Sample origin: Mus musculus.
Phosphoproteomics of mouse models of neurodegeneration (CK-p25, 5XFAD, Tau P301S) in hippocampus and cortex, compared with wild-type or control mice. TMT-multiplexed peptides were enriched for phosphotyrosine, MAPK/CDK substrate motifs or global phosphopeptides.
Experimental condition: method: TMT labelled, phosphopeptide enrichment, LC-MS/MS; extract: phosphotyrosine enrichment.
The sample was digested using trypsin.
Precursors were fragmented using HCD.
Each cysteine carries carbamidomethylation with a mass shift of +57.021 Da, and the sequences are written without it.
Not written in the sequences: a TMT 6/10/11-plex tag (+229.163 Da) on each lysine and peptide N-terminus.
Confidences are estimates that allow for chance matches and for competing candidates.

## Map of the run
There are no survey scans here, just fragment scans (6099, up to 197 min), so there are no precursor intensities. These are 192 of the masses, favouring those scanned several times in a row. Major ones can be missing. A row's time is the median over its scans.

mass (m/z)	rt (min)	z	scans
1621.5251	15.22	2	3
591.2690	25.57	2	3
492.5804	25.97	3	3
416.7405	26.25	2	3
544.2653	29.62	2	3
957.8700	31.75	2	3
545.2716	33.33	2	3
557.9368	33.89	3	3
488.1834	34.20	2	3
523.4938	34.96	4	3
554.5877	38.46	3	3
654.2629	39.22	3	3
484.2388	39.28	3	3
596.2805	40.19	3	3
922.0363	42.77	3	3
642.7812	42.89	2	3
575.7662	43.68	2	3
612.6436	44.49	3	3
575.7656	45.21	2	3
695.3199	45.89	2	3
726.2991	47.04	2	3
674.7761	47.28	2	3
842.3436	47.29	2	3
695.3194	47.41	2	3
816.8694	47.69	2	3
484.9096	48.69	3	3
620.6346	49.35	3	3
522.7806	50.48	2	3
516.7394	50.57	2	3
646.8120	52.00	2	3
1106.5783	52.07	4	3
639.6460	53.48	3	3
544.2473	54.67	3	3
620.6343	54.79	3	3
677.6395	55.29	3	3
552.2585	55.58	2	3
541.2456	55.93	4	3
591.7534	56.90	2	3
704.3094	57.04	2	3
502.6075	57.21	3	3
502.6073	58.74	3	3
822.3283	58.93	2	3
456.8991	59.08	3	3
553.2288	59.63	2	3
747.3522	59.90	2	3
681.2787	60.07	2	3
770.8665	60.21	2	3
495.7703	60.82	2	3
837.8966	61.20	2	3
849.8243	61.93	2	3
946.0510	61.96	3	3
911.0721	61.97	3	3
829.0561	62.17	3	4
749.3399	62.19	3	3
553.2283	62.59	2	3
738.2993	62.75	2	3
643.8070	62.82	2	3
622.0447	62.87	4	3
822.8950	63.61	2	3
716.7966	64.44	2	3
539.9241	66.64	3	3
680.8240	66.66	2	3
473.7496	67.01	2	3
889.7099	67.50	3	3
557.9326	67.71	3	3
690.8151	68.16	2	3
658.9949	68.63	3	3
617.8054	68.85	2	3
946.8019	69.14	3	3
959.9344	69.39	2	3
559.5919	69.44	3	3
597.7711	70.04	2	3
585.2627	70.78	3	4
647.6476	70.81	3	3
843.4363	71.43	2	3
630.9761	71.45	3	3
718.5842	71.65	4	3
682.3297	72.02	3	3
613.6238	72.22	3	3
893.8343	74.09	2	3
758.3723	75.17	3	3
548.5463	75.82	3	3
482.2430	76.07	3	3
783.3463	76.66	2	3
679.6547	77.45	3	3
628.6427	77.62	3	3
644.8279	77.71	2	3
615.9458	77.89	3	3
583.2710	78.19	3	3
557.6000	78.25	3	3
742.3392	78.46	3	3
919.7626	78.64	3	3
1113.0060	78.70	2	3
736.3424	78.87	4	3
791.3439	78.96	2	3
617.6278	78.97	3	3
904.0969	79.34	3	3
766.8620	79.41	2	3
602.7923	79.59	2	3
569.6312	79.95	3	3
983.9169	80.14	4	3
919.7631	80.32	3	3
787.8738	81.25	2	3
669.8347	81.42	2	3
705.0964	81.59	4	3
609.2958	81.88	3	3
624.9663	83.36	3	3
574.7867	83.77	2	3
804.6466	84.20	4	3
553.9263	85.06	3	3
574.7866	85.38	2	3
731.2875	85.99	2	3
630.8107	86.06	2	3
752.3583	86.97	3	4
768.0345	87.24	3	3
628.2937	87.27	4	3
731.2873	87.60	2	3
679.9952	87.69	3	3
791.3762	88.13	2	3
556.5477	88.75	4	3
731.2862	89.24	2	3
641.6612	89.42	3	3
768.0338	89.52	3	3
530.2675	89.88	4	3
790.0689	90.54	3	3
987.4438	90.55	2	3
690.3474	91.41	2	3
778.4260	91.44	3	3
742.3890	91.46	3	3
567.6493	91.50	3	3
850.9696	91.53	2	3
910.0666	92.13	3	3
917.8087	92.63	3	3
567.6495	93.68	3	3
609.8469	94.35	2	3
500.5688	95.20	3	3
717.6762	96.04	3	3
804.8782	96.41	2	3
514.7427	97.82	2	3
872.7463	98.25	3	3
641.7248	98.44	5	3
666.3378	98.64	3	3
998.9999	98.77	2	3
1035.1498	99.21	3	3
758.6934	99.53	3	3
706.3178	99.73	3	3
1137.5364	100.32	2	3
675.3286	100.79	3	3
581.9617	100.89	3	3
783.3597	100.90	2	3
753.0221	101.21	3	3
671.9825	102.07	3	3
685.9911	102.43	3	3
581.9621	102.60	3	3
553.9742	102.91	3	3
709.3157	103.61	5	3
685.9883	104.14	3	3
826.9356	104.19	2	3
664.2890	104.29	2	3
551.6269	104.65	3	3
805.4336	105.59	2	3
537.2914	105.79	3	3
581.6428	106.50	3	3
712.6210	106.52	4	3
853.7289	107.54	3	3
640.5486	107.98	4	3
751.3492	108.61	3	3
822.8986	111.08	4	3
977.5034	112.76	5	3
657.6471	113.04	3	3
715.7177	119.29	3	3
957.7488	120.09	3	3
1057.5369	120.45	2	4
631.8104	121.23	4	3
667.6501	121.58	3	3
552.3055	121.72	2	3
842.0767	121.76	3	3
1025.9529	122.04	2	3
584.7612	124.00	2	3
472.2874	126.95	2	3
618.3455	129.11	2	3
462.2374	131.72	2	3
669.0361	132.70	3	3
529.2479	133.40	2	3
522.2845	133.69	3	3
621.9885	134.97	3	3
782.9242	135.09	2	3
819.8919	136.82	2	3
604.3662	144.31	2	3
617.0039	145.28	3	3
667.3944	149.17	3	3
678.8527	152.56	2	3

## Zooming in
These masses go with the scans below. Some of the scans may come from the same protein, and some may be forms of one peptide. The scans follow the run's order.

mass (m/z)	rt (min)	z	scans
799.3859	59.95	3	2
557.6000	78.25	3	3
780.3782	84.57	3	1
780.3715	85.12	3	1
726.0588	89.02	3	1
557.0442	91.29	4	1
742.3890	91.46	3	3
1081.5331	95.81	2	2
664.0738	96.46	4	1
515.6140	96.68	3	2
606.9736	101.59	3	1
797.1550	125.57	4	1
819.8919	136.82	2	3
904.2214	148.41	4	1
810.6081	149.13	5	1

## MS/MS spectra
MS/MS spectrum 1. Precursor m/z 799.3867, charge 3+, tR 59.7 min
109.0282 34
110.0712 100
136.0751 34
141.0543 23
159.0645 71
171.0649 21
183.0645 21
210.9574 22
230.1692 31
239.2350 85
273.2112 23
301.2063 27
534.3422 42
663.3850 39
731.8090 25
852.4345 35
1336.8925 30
Putative peptide: APEPNNHTEY[+79.9663]ASIETGK
Certainty: 0.85
Could also be: APEPNNHT[+79.9663]EYASIETGK, 0.05
Protein: Tyrosine-protein phosphatase non-receptor type substrate 1 (Sirpa, P97797)
Fragment assignments (best match):
| m/z | ion |
|---|---|
| 110.07 | imm H |
| 136.08 | imm Y |
| 230.17 | tag ion |
| 273.21 | a1 |
| 301.21 | b1 |
| 534.34 | y3 |
| 663.39 | y4 |
| 731.81 | b10 2+ |
| 852.43 | b6 |

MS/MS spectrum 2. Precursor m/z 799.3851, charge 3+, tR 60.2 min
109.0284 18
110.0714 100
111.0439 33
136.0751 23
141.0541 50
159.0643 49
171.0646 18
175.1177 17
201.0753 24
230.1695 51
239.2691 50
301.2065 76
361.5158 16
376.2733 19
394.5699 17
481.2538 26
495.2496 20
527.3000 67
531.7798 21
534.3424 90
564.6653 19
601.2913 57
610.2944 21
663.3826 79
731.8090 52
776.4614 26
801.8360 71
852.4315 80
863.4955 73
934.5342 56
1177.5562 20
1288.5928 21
Same precursor as scan 1. Shared peaks include that scan's b1, b6, b10 2+, y3 and y4.
Putative peptide: APEPNNHTEY[+79.9663]ASIETGK
Certainty: 0.98
Could also be: -
Protein: Tyrosine-protein phosphatase non-receptor type substrate 1 (Sirpa, P97797)
Fragment assignments:
| m/z | ion |
|---|---|
| 110.07 | imm H |
| 136.08 | imm Y |
| 230.17 | tag ion |
| 301.21 | b1 |
| 376.27 | y1 |
| 495.25 | b7 2+ |
| 527.30 | b3 |
| 534.34 | y3 |
| 601.29 | b9-H2O 2+ |
| 610.29 | b9 2+ |
| 663.38 | y4 |
| 731.81 | b10 2+ |
| 776.46 | y5 |
| 801.84 | b12-H2O 2+ |
| 852.43 | b6 |
| 863.50 | y6 |
| 934.53 | y7 |
| 1177.56 | y8 |
| 1288.59 | y9-H2O |

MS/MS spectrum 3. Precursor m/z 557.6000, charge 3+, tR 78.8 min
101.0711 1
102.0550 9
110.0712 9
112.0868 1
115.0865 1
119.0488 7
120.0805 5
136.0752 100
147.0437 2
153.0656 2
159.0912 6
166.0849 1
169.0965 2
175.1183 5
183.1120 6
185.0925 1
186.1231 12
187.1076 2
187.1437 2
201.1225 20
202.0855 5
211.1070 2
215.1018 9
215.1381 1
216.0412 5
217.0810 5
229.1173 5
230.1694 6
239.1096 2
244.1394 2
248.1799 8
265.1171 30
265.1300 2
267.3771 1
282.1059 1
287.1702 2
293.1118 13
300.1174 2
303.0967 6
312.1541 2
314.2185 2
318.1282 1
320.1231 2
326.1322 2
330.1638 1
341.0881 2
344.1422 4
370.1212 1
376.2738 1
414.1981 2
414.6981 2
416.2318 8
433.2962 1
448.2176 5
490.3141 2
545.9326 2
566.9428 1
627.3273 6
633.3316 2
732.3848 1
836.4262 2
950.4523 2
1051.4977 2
Putative peptide: none found

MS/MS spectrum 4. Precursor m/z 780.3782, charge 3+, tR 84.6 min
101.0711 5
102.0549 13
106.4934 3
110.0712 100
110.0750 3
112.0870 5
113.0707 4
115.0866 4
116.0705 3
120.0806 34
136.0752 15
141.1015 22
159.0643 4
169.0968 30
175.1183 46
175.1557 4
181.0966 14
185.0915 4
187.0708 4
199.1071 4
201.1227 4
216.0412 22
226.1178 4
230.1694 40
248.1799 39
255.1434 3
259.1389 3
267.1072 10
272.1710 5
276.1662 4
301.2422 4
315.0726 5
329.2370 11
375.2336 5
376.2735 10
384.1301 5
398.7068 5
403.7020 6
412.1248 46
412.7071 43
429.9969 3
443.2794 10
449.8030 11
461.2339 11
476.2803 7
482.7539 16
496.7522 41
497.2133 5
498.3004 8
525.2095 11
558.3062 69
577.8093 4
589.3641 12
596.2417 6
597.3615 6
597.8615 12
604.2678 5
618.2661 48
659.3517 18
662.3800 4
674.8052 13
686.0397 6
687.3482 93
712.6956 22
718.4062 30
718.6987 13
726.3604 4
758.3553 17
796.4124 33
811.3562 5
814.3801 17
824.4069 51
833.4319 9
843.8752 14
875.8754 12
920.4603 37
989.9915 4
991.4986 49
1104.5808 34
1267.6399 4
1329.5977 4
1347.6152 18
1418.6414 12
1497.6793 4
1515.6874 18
Putative peptide: VNDEHPAY[+79.9663]LASDEITTVR
Certainty: 0.90
Could also be: -
Protein: Dynamin-like GTPase OPA1, mitochondrial (Opa1, P58281)
Fragment assignments:
| m/z | ion |
|---|---|
| 102.05 | imm E |
| 110.07 | imm H |
| 112.09 | imm R-NH3 |
| 136.08 | imm Y |
| 141.10 | internal PA-CO |
| 169.10 | internal PA |
| 175.12 | y1 |
| 201.12 | internal TV |
| 216.04 | imm Y(ph) |
| 230.17 | tag ion |
| 267.11 | internal EH |
| 301.24 | a1 |
| 315.07 | internal AY[+79.9663] |
| 329.24 | b1 |
| 375.23 | y3 |
| 403.70 | b5-H2O 2+ |
| 412.12 | internal PAY[+79.9663] |
| 412.71 | b5 2+ |
| 443.28 | b2 |
| 461.23 | b6 2+ |
| 476.28 | y4 |
| 496.75 | b7 2+ |
| 525.21 | internal PAY[+79.9663]L |
| 558.31 | b3 |
| 589.36 | y5 |
| 596.24 | internal PAY[+79.9663]LA |
| 618.27 | b8 2+ |
| 659.35 | a4 |
| 674.81 | b9 2+ |
| 687.35 | b4 |
| 718.41 | y6 |
| 758.36 | y13 2+ |
| 796.41 | a5 |
| 811.36 | b12 2+ |
| 824.41 | b5 |
| 833.43 | y7 |
| 875.88 | b13 2+ |
| 920.46 | y8 |
| 991.50 | y9 |
| 1104.58 | y10 |
| 1329.60 | y11-H2O |
| 1347.62 | y11 |
| 1418.64 | y12 |
| 1497.68 | y13-H2O |

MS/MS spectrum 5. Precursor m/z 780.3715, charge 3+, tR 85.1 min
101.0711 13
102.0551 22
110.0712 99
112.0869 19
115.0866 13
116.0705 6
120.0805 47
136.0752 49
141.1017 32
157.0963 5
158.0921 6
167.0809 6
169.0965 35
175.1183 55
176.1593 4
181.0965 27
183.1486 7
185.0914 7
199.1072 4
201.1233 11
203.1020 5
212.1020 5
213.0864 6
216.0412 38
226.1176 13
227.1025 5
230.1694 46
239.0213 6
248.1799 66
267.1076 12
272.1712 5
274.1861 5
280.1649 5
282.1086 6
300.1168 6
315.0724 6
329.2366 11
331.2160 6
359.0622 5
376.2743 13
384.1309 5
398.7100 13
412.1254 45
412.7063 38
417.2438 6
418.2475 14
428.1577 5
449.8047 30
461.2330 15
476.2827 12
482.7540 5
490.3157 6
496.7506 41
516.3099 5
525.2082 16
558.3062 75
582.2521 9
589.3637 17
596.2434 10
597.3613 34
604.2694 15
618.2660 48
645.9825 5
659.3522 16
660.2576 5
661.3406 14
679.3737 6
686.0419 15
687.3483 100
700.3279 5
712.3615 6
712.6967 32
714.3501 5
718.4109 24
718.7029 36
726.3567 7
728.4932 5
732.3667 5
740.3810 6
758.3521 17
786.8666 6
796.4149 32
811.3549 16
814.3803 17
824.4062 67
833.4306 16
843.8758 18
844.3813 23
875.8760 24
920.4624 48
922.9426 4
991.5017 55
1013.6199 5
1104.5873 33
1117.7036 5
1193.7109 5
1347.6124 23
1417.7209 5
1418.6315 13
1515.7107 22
Same precursor as scan 4. Recurring here: scan 4's y5, y6, y7, y8, y9, y10, y11 and y13 2+.
Putative peptide: VNDEHPAY[+79.9663]LASDEITTVR
Certainty: 0.99
Could also be: -
Protein: Dynamin-like GTPase OPA1, mitochondrial (Opa1, P58281)
Fragment assignments:
| m/z | ion |
|---|---|
| 102.06 | imm E |
| 110.07 | imm H |
| 112.09 | imm R-NH3 |
| 136.08 | imm Y |
| 141.10 | internal PA-CO |
| 158.09 | y1-NH3 |
| 169.10 | internal PA |
| 175.12 | y1 |
| 185.09 | internal TT-H2O |
| 201.12 | internal TV |
| 203.10 | internal TT |
| 216.04 | imm Y(ph) |
| 230.17 | tag ion |
| 267.11 | internal EH |
| 274.19 | y2 |
| 315.07 | internal AY[+79.9663] |
| 329.24 | b1 |
| 412.13 | internal PAY[+79.9663] |
| 412.71 | b5 2+ |
| 428.16 | internal AY[+79.9663]L |
| 461.23 | b6 2+ |
| 476.28 | y4 |
| 496.75 | b7 2+ |
| 525.21 | internal PAY[+79.9663]L |
| 558.31 | b3 |
| 589.36 | y5 |
| 596.24 | internal PAY[+79.9663]LA |
| 618.27 | b8 2+ |
| 659.35 | a4 |
| 687.35 | b4 |
| 718.41 | y6 |
| 758.35 | y13 2+ |
| 796.41 | a5 |
| 811.35 | b12 2+ |
| 824.41 | b5 |
| 833.43 | y7 |
| 875.88 | b13 2+ |
| 920.46 | y8 |
| 991.50 | y9 |
| 1104.59 | y10 |
| 1347.61 | y11 |
| 1515.71 | y13 |

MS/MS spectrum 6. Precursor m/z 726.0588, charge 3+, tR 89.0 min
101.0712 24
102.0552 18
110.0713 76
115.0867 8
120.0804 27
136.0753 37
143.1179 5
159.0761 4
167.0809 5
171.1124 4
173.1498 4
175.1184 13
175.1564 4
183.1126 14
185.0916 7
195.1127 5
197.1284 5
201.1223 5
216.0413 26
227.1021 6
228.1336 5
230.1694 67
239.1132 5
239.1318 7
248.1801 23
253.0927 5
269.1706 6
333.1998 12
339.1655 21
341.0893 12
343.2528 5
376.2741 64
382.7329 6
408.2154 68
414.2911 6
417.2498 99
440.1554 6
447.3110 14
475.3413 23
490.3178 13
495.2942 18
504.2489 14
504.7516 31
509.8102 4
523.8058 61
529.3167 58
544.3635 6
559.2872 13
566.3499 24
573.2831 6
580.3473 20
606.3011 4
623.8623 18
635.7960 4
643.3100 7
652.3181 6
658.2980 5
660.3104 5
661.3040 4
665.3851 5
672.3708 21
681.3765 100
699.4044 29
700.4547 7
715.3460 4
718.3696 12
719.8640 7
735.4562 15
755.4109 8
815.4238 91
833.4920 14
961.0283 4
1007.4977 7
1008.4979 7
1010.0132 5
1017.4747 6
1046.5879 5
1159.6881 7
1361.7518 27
Putative peptide: KMDVGGLSDPY[+79.9663]VK
Certainty: 0.99
Could also be: -
Protein: Synaptotagmin-1 (Syt1, P46096) (or a close relative)
Fragment assignments:
| m/z | ion |
|---|---|
| 136.08 | imm Y |
| 143.12 | internal GL-CO |
| 171.11 | internal GL |
| 183.11 | internal LS-H2O |
| 201.12 | internal LS |
| 216.04 | imm Y(ph) |
| 228.13 | internal GGL |
| 230.17 | tag ion |
| 341.09 | internal PY[+79.9663] |
| 376.27 | y1 |
| 408.22 | y4 2+ |
| 417.25 | b3 2+ |
| 440.16 | internal PY[+79.9663]V |
| 475.34 | y2 |
| 495.29 | b5 2+ |
| 523.81 | b6 2+ |
| 580.35 | b7 2+ |
| 623.86 | b8 2+ |
| 672.37 | b9-H2O 2+ |
| 681.38 | b9 2+ |
| 700.45 | b2-H2O |
| 718.37 | y3 |
| 815.42 | y4 |
| 833.49 | b3 |
| 1017.47 | y6 |
| 1159.69 | b7 |
| 1361.75 | b9 |

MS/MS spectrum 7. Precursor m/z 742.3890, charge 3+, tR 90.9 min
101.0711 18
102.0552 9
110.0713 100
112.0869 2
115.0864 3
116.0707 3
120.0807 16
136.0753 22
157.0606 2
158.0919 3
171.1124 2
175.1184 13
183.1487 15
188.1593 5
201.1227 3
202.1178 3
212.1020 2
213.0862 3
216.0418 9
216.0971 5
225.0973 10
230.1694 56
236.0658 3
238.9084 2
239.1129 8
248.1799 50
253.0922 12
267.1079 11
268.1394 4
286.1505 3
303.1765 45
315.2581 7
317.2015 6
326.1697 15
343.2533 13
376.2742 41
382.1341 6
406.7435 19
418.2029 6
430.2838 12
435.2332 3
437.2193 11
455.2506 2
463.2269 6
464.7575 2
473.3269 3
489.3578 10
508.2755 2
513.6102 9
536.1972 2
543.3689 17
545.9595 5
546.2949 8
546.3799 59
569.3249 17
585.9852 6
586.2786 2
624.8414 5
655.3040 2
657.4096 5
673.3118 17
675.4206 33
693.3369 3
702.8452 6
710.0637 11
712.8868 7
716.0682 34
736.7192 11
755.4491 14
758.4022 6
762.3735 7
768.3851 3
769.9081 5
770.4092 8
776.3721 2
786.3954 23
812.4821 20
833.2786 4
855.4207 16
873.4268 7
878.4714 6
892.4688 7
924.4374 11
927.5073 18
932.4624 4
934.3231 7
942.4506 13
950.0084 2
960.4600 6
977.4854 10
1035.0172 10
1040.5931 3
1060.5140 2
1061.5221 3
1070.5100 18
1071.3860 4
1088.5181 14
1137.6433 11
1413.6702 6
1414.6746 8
Putative peptide: IY[+79.9663]SLSSQPIDHEGIK
Certainty: 0.99
Could also be: -
Protein: Phosphofurin acidic cluster sorting protein 1 (Pacs1, Q8K212)
Fragment assignments:
| m/z | ion |
|---|---|
| 101.07 | imm Q |
| 102.06 | imm E |
| 110.07 | imm H |
| 136.08 | imm Y |
| 171.11 | internal GI |
| 201.12 | internal SL |
| 216.04 | imm Y(ph) |
| 216.10 | internal SQ |
| 225.10 | internal DH-CO |
| 230.17 | tag ion |
| 239.11 | internal HE-CO |
| 253.09 | internal DH |
| 267.11 | internal HE |
| 315.26 | a1 |
| 326.17 | internal PID |
| 343.25 | b1 |
| 376.27 | y1 |
| 382.13 | internal DHE |
| 406.74 | y5 2+ |
| 455.25 | y6-H2O 2+ |
| 463.23 | internal PIDH |
| 489.36 | y2 |
| 546.38 | y3 |
| 569.32 | y8 2+ |
| 586.28 | b2 |
| 624.84 | y9-NH3 2+ |
| 655.30 | b3-H2O |
| 657.41 | y4-H2O |
| 673.31 | b3 |
| 675.42 | y4 |
| 736.72 | precursor-NH3 3+ |
| 758.40 | a4 |
| 768.39 | b4-H2O |
| 786.40 | b4 |
| 812.48 | y5 |
| 855.42 | b5-H2O |
| 873.43 | b5 |
| 927.51 | y6 |
| 932.46 | a6 |
| 942.45 | b6-H2O |
| 960.46 | b6 |
| 1040.59 | y7 |
| 1070.51 | b7-H2O |
| 1088.52 | b7 |
| 1137.64 | y8 |
| 1413.67 | b10 |
| 1414.67 | b10 isotope |

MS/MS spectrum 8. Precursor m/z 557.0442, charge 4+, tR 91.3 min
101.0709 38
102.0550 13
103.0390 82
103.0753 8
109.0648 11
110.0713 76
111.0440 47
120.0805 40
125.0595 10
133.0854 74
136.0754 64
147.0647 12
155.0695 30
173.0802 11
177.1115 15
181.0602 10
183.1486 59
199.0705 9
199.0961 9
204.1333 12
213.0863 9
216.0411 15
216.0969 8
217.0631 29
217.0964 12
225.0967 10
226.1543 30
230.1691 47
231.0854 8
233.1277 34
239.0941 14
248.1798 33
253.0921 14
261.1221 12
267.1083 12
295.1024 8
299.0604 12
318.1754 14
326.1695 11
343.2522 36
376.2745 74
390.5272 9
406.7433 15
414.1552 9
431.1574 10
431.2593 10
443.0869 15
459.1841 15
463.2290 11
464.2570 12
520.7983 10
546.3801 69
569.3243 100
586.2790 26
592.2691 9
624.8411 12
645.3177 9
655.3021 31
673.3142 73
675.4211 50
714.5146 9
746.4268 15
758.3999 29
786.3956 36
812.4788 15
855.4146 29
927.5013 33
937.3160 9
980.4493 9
Same neutral mass as scan 7, in a different charge state and at about the same time. Recurring here: scan 7's b4, y1, y3, y4, y5, y5 2+, y6 and y8 2+.
Putative peptide: IY[+79.9663]SLSSQPIDHEGIK
Certainty: 0.99
Could also be: -
Protein: Phosphofurin acidic cluster sorting protein 1 (Pacs1, Q8K212)
Fragment assignments:
| m/z | ion |
|---|---|
| 101.07 | imm Q |
| 102.06 | imm E |
| 110.07 | imm H |
| 136.08 | imm Y |
| 216.04 | imm Y(ph) |
| 216.10 | internal SQ |
| 225.10 | internal DH-CO |
| 230.17 | tag ion |
| 253.09 | internal DH |
| 267.11 | internal HE |
| 326.17 | internal PID |
| 343.25 | b1 |
| 376.27 | y1 |
| 406.74 | y5 2+ |
| 463.23 | internal PIDH |
| 464.26 | y6 2+ |
| 520.80 | y7 2+ |
| 546.38 | y3 |
| 569.32 | y8 2+ |
| 586.28 | b2 |
| 592.27 | internal PIDHE |
| 624.84 | y9-NH3 2+ |
| 645.32 | a3 |
| 655.30 | b3-H2O |
| 673.31 | b3 |
| 675.42 | y4 |
| 758.40 | a4 |
| 786.40 | b4 |
| 812.48 | y5 |
| 855.41 | b5-H2O |
| 927.50 | y6 |

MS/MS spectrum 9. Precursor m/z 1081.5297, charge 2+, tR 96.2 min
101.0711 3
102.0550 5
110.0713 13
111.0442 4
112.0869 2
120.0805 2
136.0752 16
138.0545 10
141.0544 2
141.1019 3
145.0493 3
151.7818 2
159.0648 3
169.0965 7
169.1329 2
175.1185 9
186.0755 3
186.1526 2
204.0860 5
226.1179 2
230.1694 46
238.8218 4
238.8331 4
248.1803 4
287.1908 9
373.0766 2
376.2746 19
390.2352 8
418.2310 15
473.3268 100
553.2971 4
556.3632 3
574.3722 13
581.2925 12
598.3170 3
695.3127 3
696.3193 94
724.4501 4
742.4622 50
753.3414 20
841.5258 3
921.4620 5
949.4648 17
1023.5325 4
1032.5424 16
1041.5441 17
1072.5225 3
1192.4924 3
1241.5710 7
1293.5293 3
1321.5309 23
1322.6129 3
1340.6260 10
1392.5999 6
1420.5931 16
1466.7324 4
Putative peptide: GMYDGPVY[+79.9663]EVPATPK
Certainty: 0.99
Could also be: -
Protein: Dihydropyrimidinase-related protein 1 (Crmp1, P97427)
Fragment assignments:
| m/z | ion |
|---|---|
| 102.06 | imm E |
| 136.08 | imm Y |
| 141.10 | internal PA-CO |
| 169.10 | internal PA |
| 230.17 | tag ion |
| 287.19 | b1 |
| 373.08 | internal Y[+79.9663]E |
| 376.27 | y1 |
| 390.24 | a2 |
| 418.23 | b2 |
| 473.33 | y2 |
| 553.30 | a3 |
| 556.36 | y3-H2O |
| 574.37 | y3 |
| 581.29 | b3 |
| 696.32 | b4 |
| 724.45 | y5-H2O |
| 742.46 | y5 |
| 753.34 | b5 |
| 841.53 | y6 |
| 921.46 | a7 |
| 949.46 | b7 |
| 1032.54 | precursor-H3PO4 2+ |
| 1072.52 | precursor-H2O 2+ |
| 1192.49 | b8 |
| 1293.53 | a9 |
| 1321.53 | b9 |
| 1392.60 | a10 |
| 1420.59 | b10 |
| 1466.73 | y11 |

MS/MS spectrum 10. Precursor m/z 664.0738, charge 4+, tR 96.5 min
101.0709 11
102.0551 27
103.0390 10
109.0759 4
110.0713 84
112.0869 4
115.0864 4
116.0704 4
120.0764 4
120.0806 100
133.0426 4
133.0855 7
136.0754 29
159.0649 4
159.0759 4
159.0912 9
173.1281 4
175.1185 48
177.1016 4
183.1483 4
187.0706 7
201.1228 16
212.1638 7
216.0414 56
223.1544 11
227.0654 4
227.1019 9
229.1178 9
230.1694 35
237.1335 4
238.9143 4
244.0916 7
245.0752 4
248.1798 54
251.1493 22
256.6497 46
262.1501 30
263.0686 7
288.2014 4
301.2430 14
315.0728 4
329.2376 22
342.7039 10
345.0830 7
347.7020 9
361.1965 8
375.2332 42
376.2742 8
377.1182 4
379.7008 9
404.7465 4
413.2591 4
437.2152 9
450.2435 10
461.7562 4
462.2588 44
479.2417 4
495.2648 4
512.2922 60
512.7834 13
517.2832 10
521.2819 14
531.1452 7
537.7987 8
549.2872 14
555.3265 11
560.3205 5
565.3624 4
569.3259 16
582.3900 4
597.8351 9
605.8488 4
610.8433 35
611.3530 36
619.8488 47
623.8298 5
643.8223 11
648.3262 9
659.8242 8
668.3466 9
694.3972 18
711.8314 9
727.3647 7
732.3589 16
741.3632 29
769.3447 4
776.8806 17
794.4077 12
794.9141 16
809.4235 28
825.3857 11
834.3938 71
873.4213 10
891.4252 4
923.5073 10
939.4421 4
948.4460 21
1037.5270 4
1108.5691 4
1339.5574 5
Putative peptide: VPRPEDTLTY[+79.9663]ADLDM[+15.9949]VHLSR
Certainty: 0.99
Could also be: -
Protein: Tyrosine-protein phosphatase non-receptor type substrate 1 (Sirpa, P97797)
Fragment assignments:
| m/z | ion |
|---|---|
| 102.06 | imm E |
| 110.07 | imm H |
| 112.09 | imm R-NH3 |
| 136.08 | imm Y |
| 159.08 | internal AD-CO |
| 173.13 | internal LS-CO |
| 175.12 | y1 |
| 187.07 | internal AD |
| 201.12 | internal LS |
| 216.04 | imm Y(ph) |
| 223.15 | internal HL-CO |
| 227.07 | internal ED-H2O |
| 227.10 | internal PE |
| 229.12 | internal DL |
| 230.17 | tag ion |
| 237.13 | internal VH |
| 245.08 | internal ED |
| 251.15 | internal HL |
| 256.65 | y4 2+ |
| 262.15 | y2 |
| 263.07 | internal DM[+15.9949] |
| 301.24 | a1 |
| 315.07 | internal Y[+79.9663]A |
| 329.24 | b1 |
| 345.08 | internal TY[+79.9663] |
| 347.70 | y6-CH4SO 2+ |
| 375.23 | y3 |
| 379.70 | y6 2+ |
| 404.75 | b5 2+ |
| 437.22 | y7 2+ |
| 462.26 | b6 2+ |
| 495.26 | y4-NH3 |
| 512.29 | y4 |
| 512.78 | b7 2+ |
| 531.15 | internal TY[+79.9663]AD |
| 560.32 | b8-H2O 2+ |
| 565.36 | b3-NH3 |
| 569.33 | b8 2+ |
| 582.39 | b3 |
| 610.84 | b9-H2O 2+ |
| 619.85 | b9 2+ |
| 659.82 | precursor-NH3 4+ |
| 694.40 | y6-CH4SO |
| 732.36 | b10-H2O 2+ |
| 741.36 | b10 2+ |
| 776.88 | b11 2+ |
| 809.42 | y7-CH4SO |
| 825.39 | b12-H2O 2+ |
| 834.39 | b12 2+ |
| 873.42 | y7 |
| 923.51 | b6 |
| 939.44 | b14-H2O 2+ |
| 948.45 | b14 2+ |
| 1037.53 | y9-CH4SO |
| 1108.57 | y10-CH4SO |

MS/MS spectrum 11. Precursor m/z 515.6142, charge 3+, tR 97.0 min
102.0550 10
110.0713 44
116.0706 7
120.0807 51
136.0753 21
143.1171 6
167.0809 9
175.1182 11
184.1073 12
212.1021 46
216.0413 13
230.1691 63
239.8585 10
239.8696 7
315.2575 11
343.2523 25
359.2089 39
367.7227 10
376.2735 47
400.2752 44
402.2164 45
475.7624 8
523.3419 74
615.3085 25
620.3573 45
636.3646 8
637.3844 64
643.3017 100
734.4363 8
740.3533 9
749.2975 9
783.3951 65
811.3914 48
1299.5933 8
Putative peptide: IGY[+79.9663]PAPNFK
Certainty: 0.99
Could also be: -
Protein: Peroxiredoxin-1 (Prdx1, P35700)
Fragment assignments:
| m/z | ion |
|---|---|
| 120.08 | imm F |
| 136.08 | imm Y |
| 184.11 | internal PN-CO |
| 212.10 | internal PN |
| 216.04 | imm Y(ph) |
| 230.17 | tag ion |
| 315.26 | a1 |
| 343.25 | b1 |
| 359.21 | y4-NH3 2+ |
| 367.72 | y4 2+ |
| 376.27 | y1 |
| 400.28 | b2 |
| 523.34 | y2 |
| 615.31 | a3 |
| 620.36 | y3-NH3 |
| 637.38 | y3 |
| 643.30 | b3 |
| 734.44 | y4 |
| 740.35 | b4 |
| 783.40 | a5 |
| 811.39 | b5 |

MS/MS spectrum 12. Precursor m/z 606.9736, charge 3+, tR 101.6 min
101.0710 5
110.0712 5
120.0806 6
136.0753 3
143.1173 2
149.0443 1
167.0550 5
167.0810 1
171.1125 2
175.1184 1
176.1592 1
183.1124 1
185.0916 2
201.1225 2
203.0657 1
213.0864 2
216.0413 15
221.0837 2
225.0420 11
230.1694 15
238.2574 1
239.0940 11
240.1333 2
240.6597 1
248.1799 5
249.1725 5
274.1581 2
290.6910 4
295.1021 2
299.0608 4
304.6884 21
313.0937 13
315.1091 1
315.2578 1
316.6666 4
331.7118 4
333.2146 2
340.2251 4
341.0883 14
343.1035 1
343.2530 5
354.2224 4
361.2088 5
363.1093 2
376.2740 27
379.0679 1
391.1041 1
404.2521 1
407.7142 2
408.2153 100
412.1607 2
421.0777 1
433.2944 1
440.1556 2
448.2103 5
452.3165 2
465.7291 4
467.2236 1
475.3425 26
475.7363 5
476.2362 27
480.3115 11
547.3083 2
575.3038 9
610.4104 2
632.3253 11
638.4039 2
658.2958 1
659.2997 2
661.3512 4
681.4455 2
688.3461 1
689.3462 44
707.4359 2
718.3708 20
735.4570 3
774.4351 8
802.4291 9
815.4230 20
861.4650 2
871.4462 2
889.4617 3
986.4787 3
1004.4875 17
Against scan 6, the neutral mass is about 357.26 Da lighter. The peaks in common include scan 6's y1, y2, y3, y4 and y4 2+. Moved by the same mass: scan 6's b3 to 476.24 (b2 here), b7 to 802.43 (b6 here), b9 to 1004.49 (b8 here).
Putative peptide: MDVGGLSDPY[+79.9663]VK
Certainty: 0.99
Could also be: -
Protein: Synaptotagmin-1 (Syt1, P46096) (or a close relative)
Fragment assignments:
| m/z | ion |
|---|---|
| 136.08 | imm Y |
| 143.12 | internal GL-CO |
| 171.11 | internal GL |
| 183.11 | internal LS-H2O |
| 185.09 | internal DP-CO |
| 201.12 | internal LS |
| 203.07 | internal SD |
| 213.09 | internal DP |
| 216.04 | imm Y(ph) |
| 230.17 | tag ion |
| 313.09 | internal PY[+79.9663]-CO |
| 315.11 | internal Y[+79.9663]V-CO |
| 333.21 | a1 |
| 341.09 | internal PY[+79.9663] |
| 343.10 | internal Y[+79.9663]V |
| 361.21 | b1 |
| 376.27 | y1 |
| 408.22 | y4 2+ |
| 440.16 | internal PY[+79.9663]V |
| 465.73 | y5 2+ |
| 475.34 | y2 |
| 476.24 | b2 |
| 547.31 | a3 |
| 575.30 | b3 |
| 632.33 | b4 |
| 661.35 | a5 |
| 689.35 | b5 |
| 718.37 | y3 |
| 774.44 | a6 |
| 802.43 | b6 |
| 815.42 | y4 |
| 861.47 | a7 |
| 871.45 | b7-H2O |
| 889.46 | b7 |
| 986.48 | b8-H2O |
| 1004.49 | b8 |

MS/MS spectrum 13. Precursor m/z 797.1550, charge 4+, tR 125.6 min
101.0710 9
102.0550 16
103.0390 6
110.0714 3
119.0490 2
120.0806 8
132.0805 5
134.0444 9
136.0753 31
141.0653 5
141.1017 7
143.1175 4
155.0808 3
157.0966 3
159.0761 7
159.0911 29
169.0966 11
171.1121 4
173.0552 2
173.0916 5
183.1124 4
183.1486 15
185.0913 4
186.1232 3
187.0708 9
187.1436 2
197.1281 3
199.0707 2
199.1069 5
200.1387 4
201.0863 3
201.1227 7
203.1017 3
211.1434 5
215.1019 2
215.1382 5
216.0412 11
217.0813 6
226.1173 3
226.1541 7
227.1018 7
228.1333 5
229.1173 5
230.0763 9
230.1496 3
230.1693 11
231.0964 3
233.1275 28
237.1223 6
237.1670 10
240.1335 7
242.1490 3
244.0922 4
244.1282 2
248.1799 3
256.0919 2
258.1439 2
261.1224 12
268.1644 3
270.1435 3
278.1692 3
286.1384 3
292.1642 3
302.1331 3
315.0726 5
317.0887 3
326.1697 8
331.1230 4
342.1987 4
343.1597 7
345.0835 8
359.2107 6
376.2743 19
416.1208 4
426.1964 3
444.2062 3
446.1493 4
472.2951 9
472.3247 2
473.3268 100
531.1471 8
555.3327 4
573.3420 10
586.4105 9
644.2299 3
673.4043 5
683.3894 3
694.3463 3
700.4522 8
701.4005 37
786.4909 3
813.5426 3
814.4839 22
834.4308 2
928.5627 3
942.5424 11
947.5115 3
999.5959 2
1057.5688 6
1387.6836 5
Putative peptide: EITQIQDTNDINDITY[+79.9663]ADLNLPK
Certainty: 0.85
Could also be: EITQIQDTNDINDIT[+79.9663]YADLNLPK, 0.10
Protein: a variant or close relative of Tyrosine-protein phosphatase non-receptor type substrate 1 (Sirpa, P97797)
Fragment assignments (best match):
| m/z | ion |
|---|---|
| 101.07 | imm Q |
| 102.06 | imm E |
| 136.08 | imm Y |
| 159.08 | internal AD-CO |
| 183.15 | internal LP-CO |
| 187.07 | internal AD |
| 187.14 | internal IT-CO |
| 197.13 | internal IT-H2O |
| 199.07 | internal DT-H2O |
| 200.14 | internal IN-CO |
| 201.12 | internal DI-CO |
| 211.14 | internal LP |
| 215.14 | internal IT |
| 216.04 | imm Y(ph) |
| 217.08 | internal DT |
| 228.13 | internal IN |
| 229.12 | internal DI |
| 230.08 | internal ND |
| 230.17 | tag ion |
| 237.17 | y2 2+ |
| 242.15 | internal QI |
| 244.09 | internal QD |
| 315.07 | internal Y[+79.9663]A |
| 317.09 | internal TY[+79.9663]-CO |
| 331.12 | internal DTN |
| 343.16 | internal NDI |
| 345.08 | internal TY[+79.9663] |
| 359.21 | b1 |
| 376.27 | y1 |
| 416.12 | internal TY[+79.9663]A |
| 444.21 | internal TNDI |
| 446.15 | internal DTND |
| 472.30 | b2 |
| 473.33 | y2 |
| 531.15 | internal TY[+79.9663]AD |
| 555.33 | b3-H2O |
| 573.34 | b3 |
| 586.41 | y3 |
| 673.40 | a4 |
| 683.39 | b4-H2O |
| 700.45 | y4 |
| 701.40 | b4 |
| 786.49 | a5 |
| 813.54 | y5 |
| 814.48 | b5 |
| 928.56 | y6 |
| 942.54 | b6 |
| 999.60 | y7 |
| 1057.57 | b7 |
| 1387.68 | b10 |

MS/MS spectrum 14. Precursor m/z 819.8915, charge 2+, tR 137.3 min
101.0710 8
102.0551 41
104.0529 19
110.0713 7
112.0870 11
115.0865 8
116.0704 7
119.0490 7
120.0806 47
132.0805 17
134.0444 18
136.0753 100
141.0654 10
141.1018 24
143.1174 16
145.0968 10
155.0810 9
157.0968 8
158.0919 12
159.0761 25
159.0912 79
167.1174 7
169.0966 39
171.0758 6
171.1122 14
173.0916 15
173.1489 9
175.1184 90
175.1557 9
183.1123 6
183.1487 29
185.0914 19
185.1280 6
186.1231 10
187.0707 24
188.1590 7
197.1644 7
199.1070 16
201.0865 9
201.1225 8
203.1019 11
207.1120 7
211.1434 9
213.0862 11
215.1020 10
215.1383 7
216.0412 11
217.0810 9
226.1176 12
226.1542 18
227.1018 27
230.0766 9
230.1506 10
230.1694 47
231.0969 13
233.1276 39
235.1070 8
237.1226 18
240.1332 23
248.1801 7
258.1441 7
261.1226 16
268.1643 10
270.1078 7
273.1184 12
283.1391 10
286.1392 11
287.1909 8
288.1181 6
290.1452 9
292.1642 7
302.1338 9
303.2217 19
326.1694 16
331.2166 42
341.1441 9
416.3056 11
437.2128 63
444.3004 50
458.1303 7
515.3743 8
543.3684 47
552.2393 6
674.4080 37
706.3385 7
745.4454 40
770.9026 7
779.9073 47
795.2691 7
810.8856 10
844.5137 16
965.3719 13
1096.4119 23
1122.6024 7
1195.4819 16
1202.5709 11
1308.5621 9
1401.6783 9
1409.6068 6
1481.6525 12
Putative peptide: TLVMAVY[+79.9663]DFDR
Certainty: 0.99
Could also be: -
Protein: Synaptotagmin-1 (Syt1, P46096)
Fragment assignments:
| m/z | ion |
|---|---|
| 104.05 | imm M |
| 112.09 | imm R-NH3 |
| 120.08 | imm F |
| 136.08 | imm Y |
| 143.12 | internal AV-CO |
| 158.09 | y1-NH3 |
| 171.11 | internal AV |
| 175.12 | y1 |
| 216.04 | imm Y(ph) |
| 230.17 | tag ion |
| 273.12 | y2-NH3 |
| 290.15 | y2 |
| 303.22 | a1 |
| 331.22 | b1 |
| 416.31 | a2 |
| 437.21 | y3 |
| 444.30 | b2 |
| 458.13 | internal VY[+79.9663]D |
| 515.37 | a3 |
| 543.37 | b3 |
| 552.24 | y4 |
| 674.41 | b4 |
| 745.45 | b5 |
| 770.90 | precursor-H3PO4 2+ |
| 795.27 | y5 |
| 810.89 | precursor-H2O 2+ |
| 844.51 | b6 |
| 965.37 | y7 |
| 1096.41 | y8 |
| 1195.48 | y9 |
| 1202.57 | b8 |
| 1308.56 | y10 |

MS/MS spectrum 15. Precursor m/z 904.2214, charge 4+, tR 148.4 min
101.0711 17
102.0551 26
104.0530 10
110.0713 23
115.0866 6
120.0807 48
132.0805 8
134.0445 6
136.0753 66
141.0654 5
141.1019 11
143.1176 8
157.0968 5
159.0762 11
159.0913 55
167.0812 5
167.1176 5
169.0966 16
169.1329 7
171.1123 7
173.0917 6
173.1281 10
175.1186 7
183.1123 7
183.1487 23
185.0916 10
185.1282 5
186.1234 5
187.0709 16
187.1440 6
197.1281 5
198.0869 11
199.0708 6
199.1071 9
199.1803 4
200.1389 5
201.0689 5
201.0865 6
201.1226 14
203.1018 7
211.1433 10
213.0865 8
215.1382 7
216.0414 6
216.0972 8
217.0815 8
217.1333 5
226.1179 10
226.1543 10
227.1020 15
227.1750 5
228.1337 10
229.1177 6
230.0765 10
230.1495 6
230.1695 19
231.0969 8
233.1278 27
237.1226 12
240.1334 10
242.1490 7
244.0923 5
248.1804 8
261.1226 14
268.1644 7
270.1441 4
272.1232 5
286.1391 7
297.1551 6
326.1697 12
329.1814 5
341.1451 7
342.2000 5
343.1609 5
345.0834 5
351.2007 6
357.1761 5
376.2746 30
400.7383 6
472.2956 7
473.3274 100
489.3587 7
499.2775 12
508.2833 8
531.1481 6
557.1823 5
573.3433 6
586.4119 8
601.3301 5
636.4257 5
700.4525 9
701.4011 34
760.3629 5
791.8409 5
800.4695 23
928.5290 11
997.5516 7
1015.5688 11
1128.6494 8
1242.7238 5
Putative peptide: EITQVQSLIQDTNDINDITY[+79.9663]ADLNLPK with an M+1 precursor
Certainty: 0.85
Could also be: -
Protein: Tyrosine-protein phosphatase non-receptor type substrate 1 (Sirpa, P97797)
Fragment assignments:
| m/z | ion |
|---|---|
| 101.07 | imm Q |
| 102.06 | imm E |
| 136.08 | imm Y |
| 216.04 | imm Y(ph) |
| 230.17 | tag ion |
| 329.18 | internal TQV |
| 343.16 | internal NDI |
| 357.18 | internal IQD |
| 376.27 | y1 |
| 472.30 | b2 |
| 473.33 | y2 |
| 531.15 | internal TY[+79.9663]AD |
| 573.34 | b3 |
| 586.41 | y3 |
| 700.45 | y4 |
| 701.40 | b4 |
| 800.47 | b5 |
| 928.53 | b6 |
| 997.55 | b7-H2O |
| 1015.57 | b7 |
| 1128.65 | b8 |

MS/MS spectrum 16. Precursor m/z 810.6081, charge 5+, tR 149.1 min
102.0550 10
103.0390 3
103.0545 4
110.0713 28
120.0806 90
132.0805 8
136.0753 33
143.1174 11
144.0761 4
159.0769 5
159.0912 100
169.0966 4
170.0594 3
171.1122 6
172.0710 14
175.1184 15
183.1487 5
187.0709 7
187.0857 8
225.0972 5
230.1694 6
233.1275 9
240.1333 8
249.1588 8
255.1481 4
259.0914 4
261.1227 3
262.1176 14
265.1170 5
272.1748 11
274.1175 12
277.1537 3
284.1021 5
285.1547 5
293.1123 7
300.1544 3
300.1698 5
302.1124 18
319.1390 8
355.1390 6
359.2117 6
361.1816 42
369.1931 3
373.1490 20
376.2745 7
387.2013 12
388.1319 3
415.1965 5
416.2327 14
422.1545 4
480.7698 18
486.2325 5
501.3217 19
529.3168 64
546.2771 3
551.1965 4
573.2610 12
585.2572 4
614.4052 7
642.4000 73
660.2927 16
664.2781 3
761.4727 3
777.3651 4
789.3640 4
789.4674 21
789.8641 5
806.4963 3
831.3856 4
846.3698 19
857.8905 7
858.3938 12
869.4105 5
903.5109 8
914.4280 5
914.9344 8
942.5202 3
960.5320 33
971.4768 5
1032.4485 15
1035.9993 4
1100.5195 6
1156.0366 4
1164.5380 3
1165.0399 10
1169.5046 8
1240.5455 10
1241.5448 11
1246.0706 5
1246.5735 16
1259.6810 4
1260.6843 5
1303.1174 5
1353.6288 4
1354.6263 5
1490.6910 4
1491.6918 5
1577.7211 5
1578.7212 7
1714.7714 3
Putative peptide: EGIIFNGIADWLYEEELLHSHIAHWWSPDGER
Certainty: 0.90
Could also be: -
Protein: Inactive dipeptidyl peptidase 10 (Dpp10, Q6NXK7)
Fragment assignments:
| m/z | ion |
|---|---|
| 102.06 | imm E |
| 110.07 | imm H |
| 120.08 | imm F |
| 136.08 | imm Y |
| 143.12 | internal GI-CO |
| 144.08 | internal NG-CO |
| 159.08 | internal AD-CO |
| 159.09 | imm W |
| 171.11 | internal GI |
| 172.07 | internal NG |
| 175.12 | y1 |
| 187.07 | internal AD |
| 225.10 | internal HS |
| 230.17 | tag ion |
| 249.16 | internal LY-CO |
| 259.09 | internal EE |
| 262.12 | internal FN |
| 265.12 | internal YE-CO |
| 272.17 | internal WL-CO |
| 274.12 | internal WS |
| 277.15 | internal LY |
| 285.15 | internal NGI |
| 293.11 | internal YE |
| 300.15 | internal IAD |
| 300.17 | internal WL |
| 302.11 | internal DW |
| 319.14 | internal FNG |
| 359.21 | b1 |
| 361.18 | y3 |
| 373.15 | internal ADW |
| 388.13 | internal EEE |
| 415.20 | internal DWL |
| 416.23 | b2 |
| 422.15 | internal YEE |
| 486.23 | internal IADW |
| 501.32 | a3 |
| 529.32 | b3 |
| 551.20 | internal YEEE |
| 573.26 | y5 |
| 585.26 | y9 2+ |
| 614.41 | a4 |
| 642.40 | b4 |
| 660.29 | y6 |
| 761.47 | a5 |
| 789.36 | y13 2+ |
| 789.47 | b5 |
| 789.86 | y13 2+ isotope |
| 846.37 | y7 |
| 857.89 | y14 2+ |
| 858.39 | y14 2+ isotope |
| 903.51 | b6 |
| 914.43 | y15 2+ |
| 914.93 | y15 2+ isotope |
| 942.52 | b7-H2O |
| 960.53 | b7 |
| 1032.45 | y8 |
| 1156.04 | y19-NH3 2+ |
| 1164.54 | y19 2+ |
| 1169.50 | y9 |
| 1240.55 | y10 |
| 1241.54 | y10 isotope |
| 1246.07 | y20 2+ |
| 1259.68 | b10 |
| 1260.68 | b10 isotope |
| 1353.63 | y11 |
| 1354.63 | y11 isotope |
| 1490.69 | y12 |
| 1491.69 | y12 isotope |
| 1577.72 | y13 |
| 1578.72 | y13 isotope |
| 1714.77 | y14 |

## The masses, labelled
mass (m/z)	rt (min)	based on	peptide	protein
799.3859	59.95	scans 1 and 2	APEPNNHTEY[+79.9663]ASIETGK	Sirpa
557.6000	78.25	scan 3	unknown	-
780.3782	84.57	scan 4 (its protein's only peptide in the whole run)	VNDEHPAY[+79.9663]LASDEITTVR	Opa1 (rests on one peptide)
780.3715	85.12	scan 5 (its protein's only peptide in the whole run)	VNDEHPAY[+79.9663]LASDEITTVR	Opa1 (rests on one peptide)
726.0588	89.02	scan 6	KMDVGGLSDPY[+79.9663]VK	Syt1 (or a close relative)
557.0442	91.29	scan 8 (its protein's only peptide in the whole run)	IY[+79.9663]SLSSQPIDHEGIK	Pacs1 (rests on one peptide)
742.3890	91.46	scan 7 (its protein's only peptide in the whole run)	IY[+79.9663]SLSSQPIDHEGIK	Pacs1 (rests on one peptide)
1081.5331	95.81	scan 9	GMYDGPVY[+79.9663]EVPATPK	Crmp1
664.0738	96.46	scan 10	VPRPEDTLTY[+79.9663]ADLDM[+15.9949]VHLSR	Sirpa
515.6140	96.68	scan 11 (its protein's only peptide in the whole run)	IGY[+79.9663]PAPNFK	Prdx1 (rests on one peptide)
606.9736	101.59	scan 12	MDVGGLSDPY[+79.9663]VK	Syt1 (or a close relative)
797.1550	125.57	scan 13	EITQIQDTNDINDITY[+79.9663]ADLNLPK (site uncertain)	a variant or close relative of Sirpa
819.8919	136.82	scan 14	TLVMAVY[+79.9663]DFDR	Syt1
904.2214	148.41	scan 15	EITQVQSLIQDTNDINDITY[+79.9663]ADLNLPK with an M+1 precursor	Sirpa
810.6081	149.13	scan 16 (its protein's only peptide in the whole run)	EGIIFNGIADWLYEEELLHSHIAHWWSPDGER	Dpp10 (rests on one peptide)

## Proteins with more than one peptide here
- Scans 1, 2, 10, 13 and 15: 4 peptides of Tyrosine-protein phosphatase non-receptor type substrate 1 (Sirpa, P97797) or of its close relatives.
- Scans 6, 12 and 14: 3 peptides of Synaptotagmin-1 (Syt1, P46096). These scans cover residues 223-233 and 301-313 of its 421 residues. 2 of the peptides could also come from a close relative.